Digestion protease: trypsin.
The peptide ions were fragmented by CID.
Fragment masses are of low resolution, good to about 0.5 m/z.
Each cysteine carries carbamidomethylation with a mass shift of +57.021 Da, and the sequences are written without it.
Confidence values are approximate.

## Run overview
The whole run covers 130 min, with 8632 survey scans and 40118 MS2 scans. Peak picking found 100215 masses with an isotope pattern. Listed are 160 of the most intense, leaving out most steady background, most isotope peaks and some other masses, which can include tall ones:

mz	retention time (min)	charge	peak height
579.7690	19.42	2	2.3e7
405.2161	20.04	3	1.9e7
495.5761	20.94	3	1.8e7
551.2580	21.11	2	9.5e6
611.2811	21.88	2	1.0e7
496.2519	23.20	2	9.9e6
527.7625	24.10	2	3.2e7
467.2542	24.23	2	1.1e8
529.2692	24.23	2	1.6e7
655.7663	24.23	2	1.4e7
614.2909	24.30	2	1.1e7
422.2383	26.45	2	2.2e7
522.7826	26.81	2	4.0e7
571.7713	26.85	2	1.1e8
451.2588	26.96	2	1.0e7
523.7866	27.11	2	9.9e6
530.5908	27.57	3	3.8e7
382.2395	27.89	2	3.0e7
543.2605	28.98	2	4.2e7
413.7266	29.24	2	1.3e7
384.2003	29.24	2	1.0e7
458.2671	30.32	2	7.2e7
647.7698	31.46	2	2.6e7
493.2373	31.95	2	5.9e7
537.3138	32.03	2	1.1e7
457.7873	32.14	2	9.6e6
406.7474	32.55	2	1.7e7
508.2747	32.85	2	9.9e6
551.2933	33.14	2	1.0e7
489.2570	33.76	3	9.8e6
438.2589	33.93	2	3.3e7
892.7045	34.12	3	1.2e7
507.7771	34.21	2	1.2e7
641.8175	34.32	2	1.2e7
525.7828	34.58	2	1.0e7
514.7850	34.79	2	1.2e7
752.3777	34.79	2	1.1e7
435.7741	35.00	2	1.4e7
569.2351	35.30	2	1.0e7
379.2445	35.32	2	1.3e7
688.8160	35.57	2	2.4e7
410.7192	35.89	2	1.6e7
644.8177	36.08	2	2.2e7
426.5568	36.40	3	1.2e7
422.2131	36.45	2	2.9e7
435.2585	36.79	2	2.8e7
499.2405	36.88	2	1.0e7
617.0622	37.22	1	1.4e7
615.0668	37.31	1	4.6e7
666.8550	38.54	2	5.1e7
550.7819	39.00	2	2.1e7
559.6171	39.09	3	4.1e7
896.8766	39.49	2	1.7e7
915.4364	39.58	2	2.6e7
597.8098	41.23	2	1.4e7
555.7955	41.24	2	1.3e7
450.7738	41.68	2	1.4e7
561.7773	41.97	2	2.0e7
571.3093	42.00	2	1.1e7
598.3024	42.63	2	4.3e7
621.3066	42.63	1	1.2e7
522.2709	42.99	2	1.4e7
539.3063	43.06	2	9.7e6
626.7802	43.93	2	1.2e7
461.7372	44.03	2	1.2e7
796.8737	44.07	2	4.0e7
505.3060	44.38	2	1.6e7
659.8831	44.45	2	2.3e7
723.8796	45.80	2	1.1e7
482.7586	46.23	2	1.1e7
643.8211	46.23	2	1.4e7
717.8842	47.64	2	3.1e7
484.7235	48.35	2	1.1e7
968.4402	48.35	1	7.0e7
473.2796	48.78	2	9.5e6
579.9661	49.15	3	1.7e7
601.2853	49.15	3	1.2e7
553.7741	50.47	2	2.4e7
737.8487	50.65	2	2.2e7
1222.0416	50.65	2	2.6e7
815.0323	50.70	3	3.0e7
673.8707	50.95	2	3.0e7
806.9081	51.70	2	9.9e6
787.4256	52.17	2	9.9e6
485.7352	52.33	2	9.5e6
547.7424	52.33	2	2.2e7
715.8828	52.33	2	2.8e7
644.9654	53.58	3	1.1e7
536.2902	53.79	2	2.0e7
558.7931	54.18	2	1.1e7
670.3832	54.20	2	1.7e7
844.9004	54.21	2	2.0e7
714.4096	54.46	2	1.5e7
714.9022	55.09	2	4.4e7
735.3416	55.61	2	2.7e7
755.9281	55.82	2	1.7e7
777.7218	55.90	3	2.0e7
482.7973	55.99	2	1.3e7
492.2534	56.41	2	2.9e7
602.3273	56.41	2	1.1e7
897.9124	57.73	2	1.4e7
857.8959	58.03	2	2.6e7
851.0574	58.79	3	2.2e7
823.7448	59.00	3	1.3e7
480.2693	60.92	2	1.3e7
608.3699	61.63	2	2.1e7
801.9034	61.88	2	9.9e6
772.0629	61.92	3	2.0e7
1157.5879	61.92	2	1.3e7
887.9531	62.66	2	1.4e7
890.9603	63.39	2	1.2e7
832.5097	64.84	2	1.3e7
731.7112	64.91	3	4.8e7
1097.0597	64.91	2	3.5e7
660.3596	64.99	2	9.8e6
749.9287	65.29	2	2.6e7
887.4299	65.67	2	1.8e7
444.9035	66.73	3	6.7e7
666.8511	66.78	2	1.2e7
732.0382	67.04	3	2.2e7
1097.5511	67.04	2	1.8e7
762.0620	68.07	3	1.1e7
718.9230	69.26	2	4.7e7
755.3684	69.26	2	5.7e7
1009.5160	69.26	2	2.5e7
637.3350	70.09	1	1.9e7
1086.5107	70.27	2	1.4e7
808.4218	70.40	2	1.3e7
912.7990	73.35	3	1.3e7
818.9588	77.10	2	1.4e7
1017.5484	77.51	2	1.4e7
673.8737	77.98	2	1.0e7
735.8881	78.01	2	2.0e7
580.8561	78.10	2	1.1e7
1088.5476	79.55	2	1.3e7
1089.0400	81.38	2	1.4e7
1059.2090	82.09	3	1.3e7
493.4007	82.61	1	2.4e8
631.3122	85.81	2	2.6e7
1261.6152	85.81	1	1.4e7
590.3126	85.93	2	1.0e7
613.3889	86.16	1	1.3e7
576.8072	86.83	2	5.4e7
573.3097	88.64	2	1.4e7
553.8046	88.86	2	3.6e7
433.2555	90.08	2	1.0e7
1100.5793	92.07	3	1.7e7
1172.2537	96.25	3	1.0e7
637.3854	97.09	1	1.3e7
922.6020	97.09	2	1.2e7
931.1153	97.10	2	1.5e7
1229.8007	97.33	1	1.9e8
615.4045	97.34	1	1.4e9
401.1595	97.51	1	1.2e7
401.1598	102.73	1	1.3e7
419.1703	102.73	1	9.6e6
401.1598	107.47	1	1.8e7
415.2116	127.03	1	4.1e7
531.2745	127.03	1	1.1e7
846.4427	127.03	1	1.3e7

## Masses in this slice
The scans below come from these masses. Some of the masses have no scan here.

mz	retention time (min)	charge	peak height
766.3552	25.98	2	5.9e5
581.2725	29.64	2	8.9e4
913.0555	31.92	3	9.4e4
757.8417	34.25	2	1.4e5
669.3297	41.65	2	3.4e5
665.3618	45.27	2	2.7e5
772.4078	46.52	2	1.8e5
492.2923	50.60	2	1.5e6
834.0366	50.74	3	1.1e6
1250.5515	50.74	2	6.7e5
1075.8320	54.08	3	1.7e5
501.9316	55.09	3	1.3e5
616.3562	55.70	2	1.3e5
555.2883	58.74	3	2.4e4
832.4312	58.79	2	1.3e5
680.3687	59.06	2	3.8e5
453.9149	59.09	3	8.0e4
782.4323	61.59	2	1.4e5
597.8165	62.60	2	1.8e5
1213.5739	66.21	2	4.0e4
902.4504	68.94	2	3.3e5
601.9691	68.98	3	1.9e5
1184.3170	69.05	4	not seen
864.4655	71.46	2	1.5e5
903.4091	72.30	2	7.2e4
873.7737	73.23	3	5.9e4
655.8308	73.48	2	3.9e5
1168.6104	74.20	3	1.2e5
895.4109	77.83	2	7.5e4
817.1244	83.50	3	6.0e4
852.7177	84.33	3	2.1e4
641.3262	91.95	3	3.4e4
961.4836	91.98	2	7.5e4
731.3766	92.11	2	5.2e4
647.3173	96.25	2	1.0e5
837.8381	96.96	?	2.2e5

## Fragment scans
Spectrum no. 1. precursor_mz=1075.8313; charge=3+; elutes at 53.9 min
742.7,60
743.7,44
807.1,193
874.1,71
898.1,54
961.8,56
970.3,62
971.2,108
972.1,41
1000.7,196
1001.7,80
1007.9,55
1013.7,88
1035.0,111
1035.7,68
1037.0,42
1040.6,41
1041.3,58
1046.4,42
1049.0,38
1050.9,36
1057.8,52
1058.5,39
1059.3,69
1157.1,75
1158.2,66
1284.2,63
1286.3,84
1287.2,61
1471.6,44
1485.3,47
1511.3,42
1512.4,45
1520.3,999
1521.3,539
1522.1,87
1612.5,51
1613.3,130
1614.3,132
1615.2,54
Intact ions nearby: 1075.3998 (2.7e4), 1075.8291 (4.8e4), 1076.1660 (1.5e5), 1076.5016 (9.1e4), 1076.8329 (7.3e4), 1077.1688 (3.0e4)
Putative peptide: AVVEEAVEAKEEAEQPTEEPAAEEASSEVPA
Estimated confidence: 60%
Assignments: 1157.1 y12 | 1286.3 y13 +E | 1613.3 y16 +PTE | 898.1 b9 | 1284.2 b12 +KEE | 742.7 b14^2 +AE | 1612.5 b15 +Q | 807.1 b15^2 | 970.3 b18^2 +PTE | 1035.0 b19^2 +E | 1520.3 b29^2 | 971.2 y10-18 | 972.1 y10-18 isotope | 1158.2 y12 isotope | 1287.2 y13 isotope | 1614.3 y16 isotope

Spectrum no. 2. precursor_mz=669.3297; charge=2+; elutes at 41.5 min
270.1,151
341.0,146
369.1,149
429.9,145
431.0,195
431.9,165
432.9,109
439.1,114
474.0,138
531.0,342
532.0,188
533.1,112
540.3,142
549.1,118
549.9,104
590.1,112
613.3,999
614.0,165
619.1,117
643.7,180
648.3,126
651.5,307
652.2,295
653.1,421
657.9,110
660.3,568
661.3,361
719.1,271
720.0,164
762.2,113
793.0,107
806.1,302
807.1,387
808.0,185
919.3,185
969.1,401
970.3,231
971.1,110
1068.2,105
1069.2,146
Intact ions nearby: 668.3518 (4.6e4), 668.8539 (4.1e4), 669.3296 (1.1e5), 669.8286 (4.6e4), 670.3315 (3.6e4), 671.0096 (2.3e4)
Putative peptide: IGVVYSGMGPDSR
Estimated confidence: 99%
Assignments: 474.0 y4 | 531.0 y5 +G | 719.1 y7 +GM | 806.1 y8 +S | 969.1 y9 +Y | 1068.2 y10 +V | 270.1 b3 +IGV | 369.1 b4 +V | 619.1 b6 +YS | 807.1 b8 +GM | 341.0 a4 | 660.3 precursor-18^2 | 720.0 y7 isotope | 808.0 b8 isotope | 970.3 y9 isotope

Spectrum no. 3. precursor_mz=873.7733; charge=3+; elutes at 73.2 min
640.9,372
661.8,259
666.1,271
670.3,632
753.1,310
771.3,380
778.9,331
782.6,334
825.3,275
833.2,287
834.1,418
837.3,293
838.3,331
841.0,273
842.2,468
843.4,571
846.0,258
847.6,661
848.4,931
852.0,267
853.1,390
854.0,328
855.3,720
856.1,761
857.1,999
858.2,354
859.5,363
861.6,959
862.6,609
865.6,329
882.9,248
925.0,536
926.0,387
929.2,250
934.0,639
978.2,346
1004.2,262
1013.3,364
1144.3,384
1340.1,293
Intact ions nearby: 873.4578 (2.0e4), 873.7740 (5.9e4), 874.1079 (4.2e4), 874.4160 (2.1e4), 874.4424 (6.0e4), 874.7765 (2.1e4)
Putative peptide: IHSGSVLASGEELPFGIATSAFDGTR
Estimated confidence: 90%
Assignments: 666.1 y6 | 753.1 y7 +S | 670.3 y13^2 | 856.1 y16^2 +EEL | 640.9 b13^2 | 848.4 b17^2 | 934.0 b19^2 +AT | 1013.3 b21^2 +SA | 1144.3 b23^2 +FD | 837.3 y8-17 | 1004.2 b21-18^2

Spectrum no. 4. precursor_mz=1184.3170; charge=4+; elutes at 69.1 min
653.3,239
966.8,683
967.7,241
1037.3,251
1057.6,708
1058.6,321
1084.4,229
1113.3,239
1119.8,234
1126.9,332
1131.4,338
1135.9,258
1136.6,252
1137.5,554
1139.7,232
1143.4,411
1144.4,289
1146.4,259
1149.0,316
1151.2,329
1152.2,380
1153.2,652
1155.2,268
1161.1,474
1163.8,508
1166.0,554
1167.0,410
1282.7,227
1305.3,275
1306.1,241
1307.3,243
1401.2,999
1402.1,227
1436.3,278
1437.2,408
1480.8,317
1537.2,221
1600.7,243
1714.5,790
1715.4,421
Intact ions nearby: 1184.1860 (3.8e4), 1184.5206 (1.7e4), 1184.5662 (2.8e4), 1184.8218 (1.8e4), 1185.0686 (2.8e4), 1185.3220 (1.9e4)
Putative peptide: IYDTSQYGKFQLFN(deam)GLAQTPQMGWNSWNFFACNINETVIK at M+2
Estimated confidence: 35%
Competing matches: IYDTSQYGKFQLFNGLAQTPQMGWNSWNFFACNINETVIK at M+3, probability 5%
A deamidated peptide is hard to tell from a heavier isotope of the unmodified one.
Assignments under the best match: 1166.0 y19^2 | 1137.5 b20^2

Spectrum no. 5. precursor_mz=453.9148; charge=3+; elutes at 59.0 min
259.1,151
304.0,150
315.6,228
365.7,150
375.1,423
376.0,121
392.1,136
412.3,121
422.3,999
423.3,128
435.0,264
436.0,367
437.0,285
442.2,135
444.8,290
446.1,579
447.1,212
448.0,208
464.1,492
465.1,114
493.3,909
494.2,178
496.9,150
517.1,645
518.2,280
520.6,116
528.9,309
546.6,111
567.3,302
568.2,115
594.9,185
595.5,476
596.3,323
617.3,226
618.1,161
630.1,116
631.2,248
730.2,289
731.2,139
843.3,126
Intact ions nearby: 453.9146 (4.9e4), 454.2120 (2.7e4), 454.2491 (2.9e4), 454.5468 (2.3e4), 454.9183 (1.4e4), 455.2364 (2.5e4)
Putative peptide: IISDGMLLAAAER
Estimated confidence: 99%
Assignments: 304.0 y2 +ER | 375.1 y3 +A | 446.1 y4 +A | 517.1 y5 +A | 259.1 y5^2 | 630.1 y6 +L | 315.6 y6^2 | 567.3 y11^2 | 617.3 b6 | 730.2 b7 +L | 365.7 b7^2 | 843.3 b8 +L | 422.3 b8^2 | 493.3 b10^2 +AA | 528.9 b11^2 +A | 376.0 y3 isotope | 447.1 y4 isotope | 518.2 y5 isotope | 731.2 b7 isotope

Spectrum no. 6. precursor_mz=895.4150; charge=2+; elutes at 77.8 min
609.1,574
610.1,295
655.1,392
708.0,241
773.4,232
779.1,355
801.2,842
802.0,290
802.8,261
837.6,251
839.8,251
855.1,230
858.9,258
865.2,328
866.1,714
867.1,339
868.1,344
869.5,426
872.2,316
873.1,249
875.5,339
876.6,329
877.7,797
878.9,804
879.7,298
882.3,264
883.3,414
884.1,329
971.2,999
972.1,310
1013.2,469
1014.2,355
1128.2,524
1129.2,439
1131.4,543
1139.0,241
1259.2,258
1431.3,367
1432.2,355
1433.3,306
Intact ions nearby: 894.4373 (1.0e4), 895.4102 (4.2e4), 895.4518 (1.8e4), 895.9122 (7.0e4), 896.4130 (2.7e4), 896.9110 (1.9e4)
Putative peptide: GMGLGDMDFSAVYEAVK
Estimated confidence: 99%
Assignments: 609.1 y5 | 708.0 y6 +V | 779.1 y7 +A | 866.1 y8 +S | 1013.2 y9 +F | 1128.2 y10 +D | 1259.2 y11 +M | 1431.3 y13 +GD | 801.2 y15^2 +GL | 610.1 y5 isotope | 867.1 y8 isotope | 1014.2 y9 isotope | 1129.2 y10 isotope | 1432.2 y13 isotope

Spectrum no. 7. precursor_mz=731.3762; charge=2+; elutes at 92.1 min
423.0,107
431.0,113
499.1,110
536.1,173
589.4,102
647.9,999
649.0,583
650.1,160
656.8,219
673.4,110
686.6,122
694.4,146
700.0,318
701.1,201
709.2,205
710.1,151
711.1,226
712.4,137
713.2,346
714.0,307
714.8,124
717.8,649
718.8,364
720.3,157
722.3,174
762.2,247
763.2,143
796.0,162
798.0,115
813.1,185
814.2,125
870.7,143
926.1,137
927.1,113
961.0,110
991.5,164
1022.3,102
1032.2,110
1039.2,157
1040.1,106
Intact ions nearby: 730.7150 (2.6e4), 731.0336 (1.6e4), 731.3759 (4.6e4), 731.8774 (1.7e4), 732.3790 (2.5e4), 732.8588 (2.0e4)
Putative peptide: NMANPTALLLSSVM
Estimated confidence: 70%
Assignments: 423.0 y4 | 536.1 y5 +L | 762.2 y7 +LL | 431.0 b4 | 700.0 b7 +PTA | 813.1 b8 +L | 926.1 b9 +L | 1039.2 b10 +L | 1022.3 b10-17 | 722.3 precursor-18^2 | 763.2 y7 isotope | 814.2 b8 isotope | 1040.1 b10 isotope

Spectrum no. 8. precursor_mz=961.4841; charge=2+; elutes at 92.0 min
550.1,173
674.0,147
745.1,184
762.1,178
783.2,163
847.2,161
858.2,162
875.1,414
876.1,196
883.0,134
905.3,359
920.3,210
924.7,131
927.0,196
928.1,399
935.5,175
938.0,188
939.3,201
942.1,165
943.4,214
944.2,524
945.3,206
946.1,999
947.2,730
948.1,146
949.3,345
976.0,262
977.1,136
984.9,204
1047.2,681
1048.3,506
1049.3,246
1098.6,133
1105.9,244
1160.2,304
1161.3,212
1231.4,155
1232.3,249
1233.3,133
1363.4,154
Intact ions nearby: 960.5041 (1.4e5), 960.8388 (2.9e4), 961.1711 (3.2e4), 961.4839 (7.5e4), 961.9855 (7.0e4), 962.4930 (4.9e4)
Putative peptide: NPANYMALTPLWFLDR
Estimated confidence: 90%
Assignments: 550.1 y4 | 946.1 y7 +PLW | 1047.2 y8 +T | 1160.2 y9 +L | 1231.4 y10 +A | 762.1 b7 | 875.1 b8 +L | 976.0 b9 +T | 674.0 b6-17 | 745.1 b7-17 | 876.1 b8 isotope | 947.2 y7 isotope | 977.1 b9 isotope | 1048.3 y8 isotope | 1161.3 y9 isotope

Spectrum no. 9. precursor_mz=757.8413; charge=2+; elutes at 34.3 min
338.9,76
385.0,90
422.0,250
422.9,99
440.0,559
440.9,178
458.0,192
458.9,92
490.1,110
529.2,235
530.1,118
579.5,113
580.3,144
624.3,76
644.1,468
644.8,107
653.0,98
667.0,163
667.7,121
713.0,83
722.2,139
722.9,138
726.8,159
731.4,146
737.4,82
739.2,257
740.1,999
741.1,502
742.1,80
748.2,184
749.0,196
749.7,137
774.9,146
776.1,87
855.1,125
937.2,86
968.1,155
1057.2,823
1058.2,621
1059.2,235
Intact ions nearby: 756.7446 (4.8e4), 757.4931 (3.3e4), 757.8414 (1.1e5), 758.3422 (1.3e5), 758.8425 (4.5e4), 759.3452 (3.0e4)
Putative peptide: (pyro)-QSGTTPGYSYSAANK
Estimated confidence: 90%
Assignments: 490.1 y5 | 653.0 y6 +Y | 740.1 y7 +S | 1057.2 y10 +PGY | 529.2 y10^2 | 579.5 y11^2 +T | 458.0 b5 | 774.9 b8 +PGY | 385.0 y4-18 | 338.9 b4-18 | 440.0 b5-18 | 741.1 y7 isotope | 776.1 b8 isotope | 1058.2 y10 isotope

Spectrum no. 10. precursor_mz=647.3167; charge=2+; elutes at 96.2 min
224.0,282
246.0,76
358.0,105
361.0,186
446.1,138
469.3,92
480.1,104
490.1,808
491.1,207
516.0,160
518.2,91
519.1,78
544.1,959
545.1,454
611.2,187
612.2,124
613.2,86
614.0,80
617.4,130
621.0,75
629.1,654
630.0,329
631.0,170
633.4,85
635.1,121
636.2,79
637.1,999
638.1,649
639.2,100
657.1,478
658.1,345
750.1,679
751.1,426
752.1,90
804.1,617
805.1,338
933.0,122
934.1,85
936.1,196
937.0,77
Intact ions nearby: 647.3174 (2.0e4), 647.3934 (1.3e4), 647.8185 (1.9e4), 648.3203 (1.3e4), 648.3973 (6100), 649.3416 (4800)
Putative peptide: (pyro)-QFVWLFEDAR
Estimated confidence: 99%
Assignments: 246.0 y2 +AR | 361.0 y3 +D | 490.1 y4 +E | 637.1 y5 +F | 750.1 y6 +L | 936.1 y7 +W | 518.2 y8^2 +V | 358.0 b3 +(pyro)-QFV | 544.1 b4 +W | 657.1 b5 +L | 804.1 b6 +F | 933.0 b7 +E | 516.0 a4 | 491.1 y4 isotope | 545.1 b4 isotope | 751.1 y6 isotope | 805.1 b6 isotope | 934.1 b7 isotope | 937.0 y7 isotope

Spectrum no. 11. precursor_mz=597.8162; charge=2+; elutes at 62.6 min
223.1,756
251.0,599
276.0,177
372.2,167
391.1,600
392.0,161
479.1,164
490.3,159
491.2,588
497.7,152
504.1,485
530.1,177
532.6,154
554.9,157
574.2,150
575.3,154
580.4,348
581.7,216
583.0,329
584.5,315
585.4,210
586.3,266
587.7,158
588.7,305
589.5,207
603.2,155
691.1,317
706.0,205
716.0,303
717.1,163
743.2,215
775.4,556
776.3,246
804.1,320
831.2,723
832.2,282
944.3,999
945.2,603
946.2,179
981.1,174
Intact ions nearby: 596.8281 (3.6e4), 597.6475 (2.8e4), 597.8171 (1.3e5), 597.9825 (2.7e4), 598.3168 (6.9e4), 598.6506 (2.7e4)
Putative peptide: SYLDLVIDEK
Estimated confidence: 99%
Assignments: 276.0 y2 +EK | 391.1 y3 +D | 504.1 y4 +I | 603.2 y5 +V | 716.0 y6 +L | 831.2 y7 +D | 944.3 y8 +L | 251.0 b2 +SY | 479.1 b4 +LD | 691.1 b6 +LV | 804.1 b7 +I | 574.2 b5-18 | 223.1 a2 | 588.7 precursor-18^2 | 392.0 y3 isotope | 717.1 y6 isotope | 832.2 y7 isotope | 945.2 y8 isotope

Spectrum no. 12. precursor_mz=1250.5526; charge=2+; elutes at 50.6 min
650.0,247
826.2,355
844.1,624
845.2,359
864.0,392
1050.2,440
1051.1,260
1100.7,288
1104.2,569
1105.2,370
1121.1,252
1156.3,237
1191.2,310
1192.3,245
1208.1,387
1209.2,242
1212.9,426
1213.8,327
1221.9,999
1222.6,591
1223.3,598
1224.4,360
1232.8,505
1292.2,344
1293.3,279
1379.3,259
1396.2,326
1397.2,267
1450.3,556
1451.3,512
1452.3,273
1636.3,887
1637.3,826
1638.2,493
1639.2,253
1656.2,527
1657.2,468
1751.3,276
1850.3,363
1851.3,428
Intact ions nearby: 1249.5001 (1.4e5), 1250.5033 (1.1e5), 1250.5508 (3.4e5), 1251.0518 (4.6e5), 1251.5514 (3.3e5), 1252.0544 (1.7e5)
Putative peptide: WLATDKEPYSTSASVDVDCNANG
Estimated confidence: 99%
Assignments: 650.0 y6 | 864.0 y8 +DV | 1050.2 y10 +SV | 1121.1 y11 +A | 1208.1 y12 +S | 1396.2 y14 +ST | 1100.7 y21^2 | 844.1 b7 | 1104.2 b9 +PY | 1191.2 b10 +S | 1292.2 b11 +T | 1450.3 b13 +SA | 1636.3 b15 +SV | 1751.3 b16 +D | 1156.3 b21^2 | 1212.9 b22^2 +N | 826.2 b7-18 | 1379.3 b12 or y14-17 | 845.2 b7 isotope | 1051.1 y10 isotope | 1105.2 b9 isotope | 1192.3 b10 isotope | 1209.2 y12 isotope | 1293.3 b11 isotope | 1397.2 y14 isotope | 1451.3 b13 isotope | 1637.3 b15 isotope

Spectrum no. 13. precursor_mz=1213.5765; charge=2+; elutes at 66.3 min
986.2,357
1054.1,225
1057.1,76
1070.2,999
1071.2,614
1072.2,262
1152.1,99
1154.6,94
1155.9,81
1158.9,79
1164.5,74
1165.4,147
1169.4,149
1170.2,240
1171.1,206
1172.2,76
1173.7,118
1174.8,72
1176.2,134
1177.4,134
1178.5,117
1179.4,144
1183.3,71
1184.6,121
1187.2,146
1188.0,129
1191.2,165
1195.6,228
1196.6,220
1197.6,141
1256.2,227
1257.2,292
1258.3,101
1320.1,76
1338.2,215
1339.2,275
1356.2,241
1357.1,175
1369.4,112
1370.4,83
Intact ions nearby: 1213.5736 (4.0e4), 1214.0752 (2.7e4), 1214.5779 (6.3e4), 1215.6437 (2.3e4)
Putative peptide: TGYTGEDGFEISVPNENAVDLAK
Estimated confidence: 60%
Assignments: 1070.2 y10 | 1169.4 y11 +V | 1369.4 y13 +IS | 1057.1 b10 | 1170.2 b11 +I | 1257.2 b12 +S | 1071.2 y10 isotope | 1171.1 b11 isotope | 1258.3 b12 isotope | 1370.4 y13 isotope

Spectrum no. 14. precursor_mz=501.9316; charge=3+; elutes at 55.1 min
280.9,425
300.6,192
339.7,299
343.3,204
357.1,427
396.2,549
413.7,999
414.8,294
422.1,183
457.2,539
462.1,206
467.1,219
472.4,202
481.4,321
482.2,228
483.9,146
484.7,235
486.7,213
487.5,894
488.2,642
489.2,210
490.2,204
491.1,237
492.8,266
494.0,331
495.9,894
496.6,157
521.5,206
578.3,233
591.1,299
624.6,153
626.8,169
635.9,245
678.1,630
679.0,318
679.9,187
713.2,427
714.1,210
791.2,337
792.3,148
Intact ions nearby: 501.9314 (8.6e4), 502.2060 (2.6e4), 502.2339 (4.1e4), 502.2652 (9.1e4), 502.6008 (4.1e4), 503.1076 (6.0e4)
Putative peptide: SNSSSHLLSPSLFK
Estimated confidence: 80%
Assignments: 494.0 y4 | 591.1 y5 +P | 678.1 y6 +S | 339.7 y6^2 | 791.2 y7 +L | 396.2 y7^2 | 521.5 y9^2 +HL | 300.6 b6^2 | 713.2 b7 +L | 357.1 b7^2 | 413.7 b8^2 +L | 457.2 b9^2 +S | 495.9 precursor-18^3 | 679.0 y6 isotope | 714.1 b7 isotope | 792.3 y7 isotope

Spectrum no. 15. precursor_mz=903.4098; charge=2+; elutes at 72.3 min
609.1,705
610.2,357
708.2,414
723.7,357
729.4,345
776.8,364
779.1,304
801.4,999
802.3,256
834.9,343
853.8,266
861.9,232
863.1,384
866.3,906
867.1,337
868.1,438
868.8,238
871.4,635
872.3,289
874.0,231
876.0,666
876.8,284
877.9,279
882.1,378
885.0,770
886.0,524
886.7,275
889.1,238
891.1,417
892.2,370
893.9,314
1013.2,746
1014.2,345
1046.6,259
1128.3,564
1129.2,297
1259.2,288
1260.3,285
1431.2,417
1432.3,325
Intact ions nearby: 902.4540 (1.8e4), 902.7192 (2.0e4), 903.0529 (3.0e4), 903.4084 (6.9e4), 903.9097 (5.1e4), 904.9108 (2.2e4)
Against scan 6, this peptide measures about 15.99 Da heavier. Recurring here: that scan's y6, y7, y8, y9, y10, y11, y13 and y15^2.
Putative peptide: GM(ox)GLGDMDFSAVYEAVK
Estimated confidence: 95%
Assignments: 609.1 y5 | 708.2 y6 +V | 779.1 y7 +A | 866.3 y8 +S | 1013.2 y9 +F | 1128.3 y10 +D | 1259.2 y11 +M | 1431.2 y13 +GD | 801.4 y15^2 +GL | 610.2 y5 isotope | 1014.2 y9 isotope | 1129.2 y10 isotope | 1260.3 y11 isotope | 1432.3 y13 isotope

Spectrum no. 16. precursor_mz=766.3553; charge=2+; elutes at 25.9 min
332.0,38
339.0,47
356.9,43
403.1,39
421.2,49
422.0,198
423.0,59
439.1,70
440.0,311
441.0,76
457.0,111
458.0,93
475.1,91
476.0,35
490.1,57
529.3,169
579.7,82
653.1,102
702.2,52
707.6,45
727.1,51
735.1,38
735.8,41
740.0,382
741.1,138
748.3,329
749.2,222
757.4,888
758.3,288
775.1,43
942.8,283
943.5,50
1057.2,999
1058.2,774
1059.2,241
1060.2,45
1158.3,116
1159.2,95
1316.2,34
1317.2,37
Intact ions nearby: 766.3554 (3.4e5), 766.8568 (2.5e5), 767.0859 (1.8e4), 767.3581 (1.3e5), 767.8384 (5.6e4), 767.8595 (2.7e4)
Compared with scan 9, this peptide measures about 17.03 Da heavier. Shared peaks include that scan's y5, y6, y7, y10, y10^2 and y11^2. Shifted by that mass: that scan's b5 to 475.1.
Putative peptide: QSGTTPGYSYSAANK
Estimated confidence: 99%
Assignments: 332.0 y3 +ANK | 403.1 y4 +A | 490.1 y5 +S | 653.1 y6 +Y | 740.0 y7 +S | 1057.2 y10 +PGY | 529.3 y10^2 | 1158.3 y11 +T | 579.7 y11^2 | 702.2 y14^2 +SGT | 475.1 b5 | 356.9 b4-17 | 457.0 b5-18 | 775.1 b8-17 | 757.4 precursor-18^2 | 476.0 b5 isotope | 741.1 y7 isotope | 1058.2 y10 isotope | 1159.2 y11 isotope

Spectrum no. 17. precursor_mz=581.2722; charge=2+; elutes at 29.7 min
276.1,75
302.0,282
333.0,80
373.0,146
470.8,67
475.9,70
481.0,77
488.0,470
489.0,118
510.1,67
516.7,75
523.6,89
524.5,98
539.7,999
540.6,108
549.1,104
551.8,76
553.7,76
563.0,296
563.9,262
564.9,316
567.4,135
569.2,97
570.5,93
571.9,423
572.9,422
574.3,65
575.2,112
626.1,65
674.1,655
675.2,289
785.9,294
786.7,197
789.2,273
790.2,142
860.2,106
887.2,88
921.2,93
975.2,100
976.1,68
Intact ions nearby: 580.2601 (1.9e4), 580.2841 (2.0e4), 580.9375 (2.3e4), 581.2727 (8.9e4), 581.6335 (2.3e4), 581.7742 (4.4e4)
Putative peptide: DADADPTSLTR
Estimated confidence: 99%
Assignments: 276.1 y2 +TR | 674.1 y6 | 789.2 y7 +D | 860.2 y8 +A | 975.2 y9 +D | 523.6 y10^2 +A | 302.0 b3 +DAD | 373.0 b4 +A | 488.0 b5 +D | 571.9 precursor-18^2 | 489.0 b5 isotope | 675.2 y6 isotope | 790.2 y7 isotope | 976.1 y9 isotope

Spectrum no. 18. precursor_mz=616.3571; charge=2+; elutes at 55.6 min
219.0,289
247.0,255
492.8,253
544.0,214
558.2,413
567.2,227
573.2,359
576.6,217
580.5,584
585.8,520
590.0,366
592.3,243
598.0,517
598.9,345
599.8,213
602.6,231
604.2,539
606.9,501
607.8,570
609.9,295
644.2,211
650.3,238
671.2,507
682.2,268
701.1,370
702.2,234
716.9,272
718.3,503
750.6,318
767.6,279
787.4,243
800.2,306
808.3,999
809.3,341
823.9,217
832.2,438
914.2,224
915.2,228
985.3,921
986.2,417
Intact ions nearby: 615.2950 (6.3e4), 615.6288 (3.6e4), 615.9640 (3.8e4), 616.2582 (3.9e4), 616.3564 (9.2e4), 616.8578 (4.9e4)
Putative peptide: VFANEINLAIK
Estimated confidence: 98%
Assignments: 558.2 y5 | 671.2 y6 +I | 800.2 y7 +E | 914.2 y8 +N | 985.3 y9 +A | 247.0 b2 +VF | 544.0 b5-17 | 219.0 a2 | 606.9 precursor-18^2 | 986.2 y9 isotope

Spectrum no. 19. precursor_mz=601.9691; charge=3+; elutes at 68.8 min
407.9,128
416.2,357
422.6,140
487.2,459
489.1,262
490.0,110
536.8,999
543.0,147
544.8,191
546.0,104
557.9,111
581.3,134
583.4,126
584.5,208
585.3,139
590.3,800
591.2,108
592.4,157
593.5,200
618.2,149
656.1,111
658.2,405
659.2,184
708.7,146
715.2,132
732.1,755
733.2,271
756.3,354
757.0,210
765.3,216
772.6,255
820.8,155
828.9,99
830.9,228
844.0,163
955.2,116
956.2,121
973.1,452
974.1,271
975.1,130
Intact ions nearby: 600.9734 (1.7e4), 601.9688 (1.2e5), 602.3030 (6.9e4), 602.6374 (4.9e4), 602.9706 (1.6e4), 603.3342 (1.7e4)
Putative peptide: NPAFLDWEVNETLQK
Estimated confidence: 99%
Assignments: 489.1 y4 | 618.2 y5 +E | 732.1 y6 +N | 416.2 y7^2 +V | 543.0 b5 | 844.0 b7 +DW | 422.6 b7^2 | 973.1 b8 +E | 487.2 b8^2 | 536.8 b9^2 +V | 593.5 b10^2 +N | 708.7 b12^2 +ET | 765.3 b13^2 +L | 715.2 y6-17 | 756.3 b13-18^2 | 658.2 b11^2 or b6 | 490.0 y4 isotope | 733.2 y6 isotope | 974.1 b8 isotope

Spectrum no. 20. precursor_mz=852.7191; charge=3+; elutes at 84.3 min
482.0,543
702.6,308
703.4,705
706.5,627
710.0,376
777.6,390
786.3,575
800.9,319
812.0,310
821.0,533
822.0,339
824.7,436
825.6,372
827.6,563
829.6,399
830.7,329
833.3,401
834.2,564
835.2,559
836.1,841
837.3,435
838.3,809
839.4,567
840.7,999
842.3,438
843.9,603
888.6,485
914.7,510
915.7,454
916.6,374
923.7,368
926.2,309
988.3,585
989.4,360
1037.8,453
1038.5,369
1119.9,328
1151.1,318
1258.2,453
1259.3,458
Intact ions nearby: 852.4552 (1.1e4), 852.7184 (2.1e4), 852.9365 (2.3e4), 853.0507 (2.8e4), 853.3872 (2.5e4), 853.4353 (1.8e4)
Putative peptide: AAFDTSLDCGINFFDTAEVYGSR
Estimated confidence: 90%
Assignments: 482.0 y4 | 710.0 y6 +EV | 703.4 y12^2 | 926.2 y16^2 | 888.6 b16^2 | 923.7 b17^2 +A | 988.3 b18^2 +E | 1037.8 b19^2 +V

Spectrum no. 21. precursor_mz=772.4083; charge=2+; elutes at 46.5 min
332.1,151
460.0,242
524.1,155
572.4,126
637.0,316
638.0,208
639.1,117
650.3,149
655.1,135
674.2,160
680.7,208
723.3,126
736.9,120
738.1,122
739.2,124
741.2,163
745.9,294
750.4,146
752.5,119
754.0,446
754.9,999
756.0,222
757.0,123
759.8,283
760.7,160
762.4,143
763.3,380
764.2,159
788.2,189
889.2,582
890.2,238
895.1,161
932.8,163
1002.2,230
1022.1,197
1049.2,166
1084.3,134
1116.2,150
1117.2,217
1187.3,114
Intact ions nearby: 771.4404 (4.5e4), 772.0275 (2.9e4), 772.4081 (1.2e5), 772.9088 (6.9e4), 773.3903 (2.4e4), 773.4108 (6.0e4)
Putative peptide: ENIANLTNTIQANK
Estimated confidence: 99%
Assignments: 332.1 y3 +ANK | 460.0 y4 +Q | 674.2 y6 +TI | 788.2 y7 +N | 889.2 y8 +T | 655.1 b6 | 1084.3 b10 | 524.1 b5-18 | 637.0 b6-18 | 738.1 b7-18 | 739.2 b7-17 | 763.3 precursor-18^2 | 890.2 y8 isotope

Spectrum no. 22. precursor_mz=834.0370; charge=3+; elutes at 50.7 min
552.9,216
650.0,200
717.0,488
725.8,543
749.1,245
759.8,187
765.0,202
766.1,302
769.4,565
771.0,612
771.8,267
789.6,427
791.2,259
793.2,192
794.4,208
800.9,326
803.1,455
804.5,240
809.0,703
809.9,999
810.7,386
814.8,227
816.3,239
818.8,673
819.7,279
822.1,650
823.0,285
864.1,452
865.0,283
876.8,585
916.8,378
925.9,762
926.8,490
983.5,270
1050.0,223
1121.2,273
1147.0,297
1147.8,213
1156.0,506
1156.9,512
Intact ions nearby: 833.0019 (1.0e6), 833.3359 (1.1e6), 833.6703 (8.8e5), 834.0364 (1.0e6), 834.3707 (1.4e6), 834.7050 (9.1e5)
Putative peptide: WLATDKEPYSTSASVDVDCNANG
Estimated confidence: 90%
Assignments: 650.0 y6 | 749.1 y7 +V | 552.9 b9^2 | 725.8 b13^2 | 769.4 b14^2 +S | 818.8 b15^2 +V | 876.8 b16^2 +D | 925.9 b17^2 +V | 983.5 b18^2 +D | 1156.0 b21^2 +CNA | 1147.0 b21-18^2

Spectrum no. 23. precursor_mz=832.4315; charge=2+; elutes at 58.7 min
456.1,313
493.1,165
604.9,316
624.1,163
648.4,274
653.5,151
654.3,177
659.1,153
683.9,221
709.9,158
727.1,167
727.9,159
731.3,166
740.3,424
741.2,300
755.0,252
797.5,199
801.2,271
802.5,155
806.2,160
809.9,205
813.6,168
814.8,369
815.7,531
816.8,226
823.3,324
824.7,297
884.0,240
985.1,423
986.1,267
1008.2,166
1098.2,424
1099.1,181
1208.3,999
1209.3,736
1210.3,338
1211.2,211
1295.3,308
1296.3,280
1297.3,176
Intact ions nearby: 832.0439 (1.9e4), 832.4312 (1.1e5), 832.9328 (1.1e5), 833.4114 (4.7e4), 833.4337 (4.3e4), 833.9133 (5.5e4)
Putative peptide: AILASPGDGDLLSSYGK
Estimated confidence: 90%
Assignments: 654.3 y6 | 1208.3 y12 | 604.9 y12^2 | 1295.3 y13 +S | 648.4 y13^2 | 740.3 y15^2 +LA | 456.1 b5 | 731.3 y15-18^2 | 823.3 precursor-18^2 | 1209.3 y12 isotope | 1296.3 y13 isotope

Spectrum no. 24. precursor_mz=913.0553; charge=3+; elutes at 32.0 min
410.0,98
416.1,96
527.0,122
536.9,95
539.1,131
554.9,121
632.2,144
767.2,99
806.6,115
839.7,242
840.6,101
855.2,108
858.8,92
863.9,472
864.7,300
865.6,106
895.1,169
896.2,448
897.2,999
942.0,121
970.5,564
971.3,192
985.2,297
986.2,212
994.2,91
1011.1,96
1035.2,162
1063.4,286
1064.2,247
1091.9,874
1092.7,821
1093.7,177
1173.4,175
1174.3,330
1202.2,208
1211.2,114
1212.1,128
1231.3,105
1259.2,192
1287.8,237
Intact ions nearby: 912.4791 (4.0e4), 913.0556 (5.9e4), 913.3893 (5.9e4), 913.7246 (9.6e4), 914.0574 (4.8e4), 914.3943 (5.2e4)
Putative peptide: YGGGGYGGEGGVGGGYEGGSEESSEEPKK
Estimated confidence: 90%
Assignments: 632.2 y12^2 | 863.9 y17^2 | 942.0 y19^2 +GV | 970.5 y20^2 +G | 1035.2 y21^2 +E | 1063.4 y22^2 +G | 1091.9 y23^2 +G | 1173.4 y24^2 +Y | 1202.2 y25^2 +G | 1259.2 y27^2 +GG | 1287.8 y28^2 +G | 1011.1 b23^2 | 855.2 b10 or y17-18^2

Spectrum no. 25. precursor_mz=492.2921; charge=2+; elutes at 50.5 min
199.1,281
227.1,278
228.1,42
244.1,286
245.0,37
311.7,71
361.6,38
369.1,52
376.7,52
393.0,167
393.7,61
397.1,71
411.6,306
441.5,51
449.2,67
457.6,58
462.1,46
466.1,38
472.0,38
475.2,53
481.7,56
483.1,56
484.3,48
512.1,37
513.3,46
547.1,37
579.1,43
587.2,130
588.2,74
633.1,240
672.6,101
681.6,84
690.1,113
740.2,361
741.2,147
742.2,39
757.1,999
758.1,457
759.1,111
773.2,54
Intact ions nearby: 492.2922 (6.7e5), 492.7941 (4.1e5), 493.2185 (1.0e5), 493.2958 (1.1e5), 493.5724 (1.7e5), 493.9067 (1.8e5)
Putative peptide: IIGIDIDPK
Estimated confidence: 95%
Assignments: 244.1 y2 +PK | 587.2 y5 +DID | 757.1 y7 +GI | 227.1 b2 +II | 397.1 b4 +GI | 512.1 b5 +D | 740.2 b7 +ID | 199.1 a2 | 483.1 precursor-18^2 | 741.2 b7 isotope | 758.1 y7 isotope

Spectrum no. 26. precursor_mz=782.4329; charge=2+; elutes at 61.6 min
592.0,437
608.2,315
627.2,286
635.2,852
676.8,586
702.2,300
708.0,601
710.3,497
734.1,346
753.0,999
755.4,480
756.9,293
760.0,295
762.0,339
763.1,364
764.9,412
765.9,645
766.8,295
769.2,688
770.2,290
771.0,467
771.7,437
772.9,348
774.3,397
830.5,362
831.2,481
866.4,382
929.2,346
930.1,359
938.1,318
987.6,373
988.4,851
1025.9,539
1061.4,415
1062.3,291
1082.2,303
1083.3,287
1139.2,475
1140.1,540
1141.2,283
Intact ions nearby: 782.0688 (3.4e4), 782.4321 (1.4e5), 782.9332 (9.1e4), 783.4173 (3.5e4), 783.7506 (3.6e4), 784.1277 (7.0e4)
Putative peptide: IVVIGGSGFVGSAICK
Estimated confidence: 95%
Assignments: 635.2 y6 | 627.2 y13^2 | 830.5 b9

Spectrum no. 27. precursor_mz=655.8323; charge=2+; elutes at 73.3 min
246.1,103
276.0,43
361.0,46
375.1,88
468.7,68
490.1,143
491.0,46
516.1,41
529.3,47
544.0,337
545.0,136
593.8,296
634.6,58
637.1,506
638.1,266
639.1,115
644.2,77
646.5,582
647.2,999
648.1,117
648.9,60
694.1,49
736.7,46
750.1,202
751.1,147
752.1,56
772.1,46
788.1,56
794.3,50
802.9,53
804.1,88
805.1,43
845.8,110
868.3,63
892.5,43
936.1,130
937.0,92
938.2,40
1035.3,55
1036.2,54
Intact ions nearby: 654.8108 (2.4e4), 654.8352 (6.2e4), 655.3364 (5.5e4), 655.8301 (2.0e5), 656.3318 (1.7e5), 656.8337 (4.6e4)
Relative to scan 10, this peptide measures about 17.03 Da heavier. Recurring here: that scan's y2, y3, y4, y5, y6 and y7. Moved by the same mass: scan 10's b3 to 375.1.
Putative peptide: QFVWLFEDAR
Estimated confidence: 99%
Assignments: 246.1 y2 +AR | 361.0 y3 +D | 490.1 y4 +E | 637.1 y5 +F | 750.1 y6 +L | 936.1 y7 +W | 468.7 y7^2 | 1035.3 y8 +V | 276.0 b2 +QF | 375.1 b3 +V | 544.0 b4-17 | 804.1 b6-17 | 646.5 precursor-18^2 | 491.0 y4 isotope | 545.0 b4-17 isotope | 638.1 y5 isotope | 805.1 b6-17 isotope | 937.0 y7 isotope

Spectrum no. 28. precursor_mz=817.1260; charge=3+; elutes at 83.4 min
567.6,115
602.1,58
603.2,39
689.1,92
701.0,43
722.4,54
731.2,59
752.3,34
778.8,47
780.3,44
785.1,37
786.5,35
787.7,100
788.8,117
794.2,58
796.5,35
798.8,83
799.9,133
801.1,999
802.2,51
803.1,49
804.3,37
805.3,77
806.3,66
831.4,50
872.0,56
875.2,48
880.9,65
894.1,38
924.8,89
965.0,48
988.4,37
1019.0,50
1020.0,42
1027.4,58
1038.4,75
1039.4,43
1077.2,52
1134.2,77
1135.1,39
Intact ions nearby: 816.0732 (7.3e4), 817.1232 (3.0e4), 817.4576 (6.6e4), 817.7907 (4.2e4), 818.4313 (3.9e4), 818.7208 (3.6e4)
Putative peptide: LSPDPKPVDIIQSALSVSVENLK
Estimated confidence: 90%
Assignments: 602.1 y5 | 689.1 y6 +S | 875.2 y8 +SV | 988.4 y9 +L | 1019.0 y19^2 | 731.2 b14^2 | 787.7 b15^2 +L | 831.4 b16^2 +S | 880.9 b17^2 +V | 924.8 b18^2 +S | 1038.4 b20^2 +VE | 799.9 y15-17^2 or y15-18^2

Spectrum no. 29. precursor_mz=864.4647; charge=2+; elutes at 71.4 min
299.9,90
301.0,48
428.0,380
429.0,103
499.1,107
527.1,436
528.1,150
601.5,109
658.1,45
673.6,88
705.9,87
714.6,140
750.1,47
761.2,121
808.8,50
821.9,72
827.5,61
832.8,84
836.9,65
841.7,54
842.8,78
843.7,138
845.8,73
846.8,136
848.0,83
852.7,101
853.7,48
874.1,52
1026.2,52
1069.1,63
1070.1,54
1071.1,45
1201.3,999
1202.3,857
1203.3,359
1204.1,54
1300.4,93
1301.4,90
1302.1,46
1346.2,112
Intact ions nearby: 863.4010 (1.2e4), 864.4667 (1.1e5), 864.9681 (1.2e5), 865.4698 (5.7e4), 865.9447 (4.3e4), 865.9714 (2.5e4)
Putative peptide: LWQVPETLSEDVLAK
Estimated confidence: 30%
Competing matches: LWQVPETLSEEVLGK, probability 25%
The fragments do not clearly separate these candidates.
Assignments under the best match: 761.2 y7 | 1201.3 y11 | 601.5 y11^2 | 1300.4 y12 +V | 714.6 y13^2 +Q | 299.9 b2 +LW | 428.0 b3 +Q | 527.1 b4 +V | 705.9 y13-18^2 | 499.1 a4 | 429.0 b3 isotope | 1202.3 y11 isotope | 1301.4 y12 isotope

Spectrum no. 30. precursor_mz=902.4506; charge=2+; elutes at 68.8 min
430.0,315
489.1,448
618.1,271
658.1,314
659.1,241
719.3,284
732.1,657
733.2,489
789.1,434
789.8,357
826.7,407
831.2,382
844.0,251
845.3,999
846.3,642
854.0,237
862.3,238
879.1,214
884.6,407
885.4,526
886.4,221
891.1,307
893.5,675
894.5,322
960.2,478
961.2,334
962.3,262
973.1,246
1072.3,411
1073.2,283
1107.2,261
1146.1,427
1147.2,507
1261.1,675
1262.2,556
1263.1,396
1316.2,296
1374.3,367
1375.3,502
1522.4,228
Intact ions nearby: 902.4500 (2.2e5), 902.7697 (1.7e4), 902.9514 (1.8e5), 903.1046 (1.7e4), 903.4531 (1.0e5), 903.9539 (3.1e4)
Same neutral mass as scan 19, at another charge and at about the same time. Shared peaks include that scan's b7, b8, y4, y5 and y6.
Putative peptide: NPAFLDWEVNETLQK
Estimated confidence: 99%
Assignments: 489.1 y4 | 618.1 y5 +E | 732.1 y6 +N | 831.2 y7 +V | 960.2 y8 +E | 1374.3 y11 +LDW | 845.3 y14^2 +PAF | 430.0 b4 | 658.1 b6 +LD | 844.0 b7 +W | 973.1 b8 +E | 1072.3 b9 +V | 893.5 precursor-18^2 | 961.2 y8 isotope | 1073.2 b9 isotope

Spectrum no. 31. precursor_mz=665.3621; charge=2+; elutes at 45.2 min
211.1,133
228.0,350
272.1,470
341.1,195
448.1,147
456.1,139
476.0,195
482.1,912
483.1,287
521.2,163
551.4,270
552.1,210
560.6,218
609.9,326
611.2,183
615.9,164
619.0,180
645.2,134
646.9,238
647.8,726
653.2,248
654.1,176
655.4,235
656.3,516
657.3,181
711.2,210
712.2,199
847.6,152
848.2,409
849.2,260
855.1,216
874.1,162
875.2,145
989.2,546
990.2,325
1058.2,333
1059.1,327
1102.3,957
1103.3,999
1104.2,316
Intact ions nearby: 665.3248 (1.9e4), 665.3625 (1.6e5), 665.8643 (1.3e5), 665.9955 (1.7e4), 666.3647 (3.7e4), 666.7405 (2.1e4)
Putative peptide: VQIDYTQPIPR
Estimated confidence: 99%
Assignments: 272.1 y2 +PR | 482.1 y4 +PI | 609.9 y5 +Q | 711.2 y6 +T | 874.1 y7 +Y | 989.2 y8 +D | 1102.3 y9 +I | 615.9 y10^2 +Q | 228.0 b2 +VQ | 341.1 b3 +I | 456.1 b4 +D | 619.0 b5 +Y | 848.2 b7 +TQ | 1058.2 b9 +PI | 211.1 b2-17 | 656.3 precursor-18^2 | 483.1 y4 isotope | 849.2 b7 isotope | 990.2 y8 isotope

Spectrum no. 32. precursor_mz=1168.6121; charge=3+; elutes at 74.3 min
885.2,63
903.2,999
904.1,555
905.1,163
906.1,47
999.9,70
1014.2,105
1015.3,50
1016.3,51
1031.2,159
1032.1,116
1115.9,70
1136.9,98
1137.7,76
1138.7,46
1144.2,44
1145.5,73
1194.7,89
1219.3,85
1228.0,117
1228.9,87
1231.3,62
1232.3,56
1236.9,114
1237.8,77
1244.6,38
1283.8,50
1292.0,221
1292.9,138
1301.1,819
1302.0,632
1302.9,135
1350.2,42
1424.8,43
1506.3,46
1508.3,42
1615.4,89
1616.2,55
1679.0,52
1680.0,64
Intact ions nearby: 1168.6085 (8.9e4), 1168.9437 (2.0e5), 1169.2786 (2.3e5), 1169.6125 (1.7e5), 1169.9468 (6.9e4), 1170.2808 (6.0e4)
Putative peptide: GTITLSVTQSKPETGEVIGVFQSLQPSDTDLGAK
Estimated confidence: 90%
Assignments: 903.2 y9 | 1031.2 y20^2 | 1194.7 y23^2 +PET | 999.9 b20^2 | 1236.9 b24^2 | 1301.1 b25^2 +Q | 1615.4 b31^2 | 1228.0 b24-18^2 | 1136.9 b22^2 or y22-18^2 | 904.1 y9 isotope

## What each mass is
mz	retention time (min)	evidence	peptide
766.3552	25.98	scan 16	QSGTTPGYSYSAANK
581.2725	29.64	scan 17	DADADPTSLTR
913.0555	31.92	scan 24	YGGGGYGGEGGVGGGYEGGSEESSEEPKK
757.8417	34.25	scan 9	(pyro)-QSGTTPGYSYSAANK
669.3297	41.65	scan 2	IGVVYSGMGPDSR
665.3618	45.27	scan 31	VQIDYTQPIPR
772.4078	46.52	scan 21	ENIANLTNTIQANK
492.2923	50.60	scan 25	IIGIDIDPK
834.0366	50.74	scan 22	WLATDKEPYSTSASVDVDCNANG
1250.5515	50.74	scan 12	WLATDKEPYSTSASVDVDCNANG
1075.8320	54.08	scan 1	AVVEEAVEAKEEAEQPTEEPAAEEASSEVPA (uncertain)
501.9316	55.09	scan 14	SNSSSHLLSPSLFK (uncertain)
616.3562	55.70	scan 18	VFANEINLAIK
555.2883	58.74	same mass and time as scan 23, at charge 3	AILASPGDGDLLSSYGK
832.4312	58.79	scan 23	AILASPGDGDLLSSYGK
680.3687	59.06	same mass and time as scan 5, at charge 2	IISDGMLLAAAER
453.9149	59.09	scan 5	IISDGMLLAAAER
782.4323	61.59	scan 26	IVVIGGSGFVGSAICK
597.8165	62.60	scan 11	SYLDLVIDEK
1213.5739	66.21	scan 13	TGYTGEDGFEISVPNENAVDLAK (uncertain)
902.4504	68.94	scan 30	NPAFLDWEVNETLQK
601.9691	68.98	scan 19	NPAFLDWEVNETLQK
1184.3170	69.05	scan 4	IYDTSQYGKFQLFN(deam)GLAQTPQMGWNSWNFFACNINETVIK at M+2 (only a guess)
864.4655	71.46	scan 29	LWQVPETLSEDVLAK (only a guess)
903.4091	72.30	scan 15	GM(ox)GLGDMDFSAVYEAVK
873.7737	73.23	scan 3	IHSGSVLASGEELPFGIATSAFDGTR
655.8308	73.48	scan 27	QFVWLFEDAR
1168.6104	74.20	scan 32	GTITLSVTQSKPETGEVIGVFQSLQPSDTDLGAK
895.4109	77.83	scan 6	GMGLGDMDFSAVYEAVK
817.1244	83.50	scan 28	LSPDPKPVDIIQSALSVSVENLK
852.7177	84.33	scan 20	AAFDTSLDCGINFFDTAEVYGSR
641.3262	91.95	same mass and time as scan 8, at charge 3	NPANYMALTPLWFLDR
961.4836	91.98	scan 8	NPANYMALTPLWFLDR
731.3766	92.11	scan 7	NMANPTALLLSSVM (uncertain)
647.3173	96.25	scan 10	(pyro)-QFVWLFEDAR
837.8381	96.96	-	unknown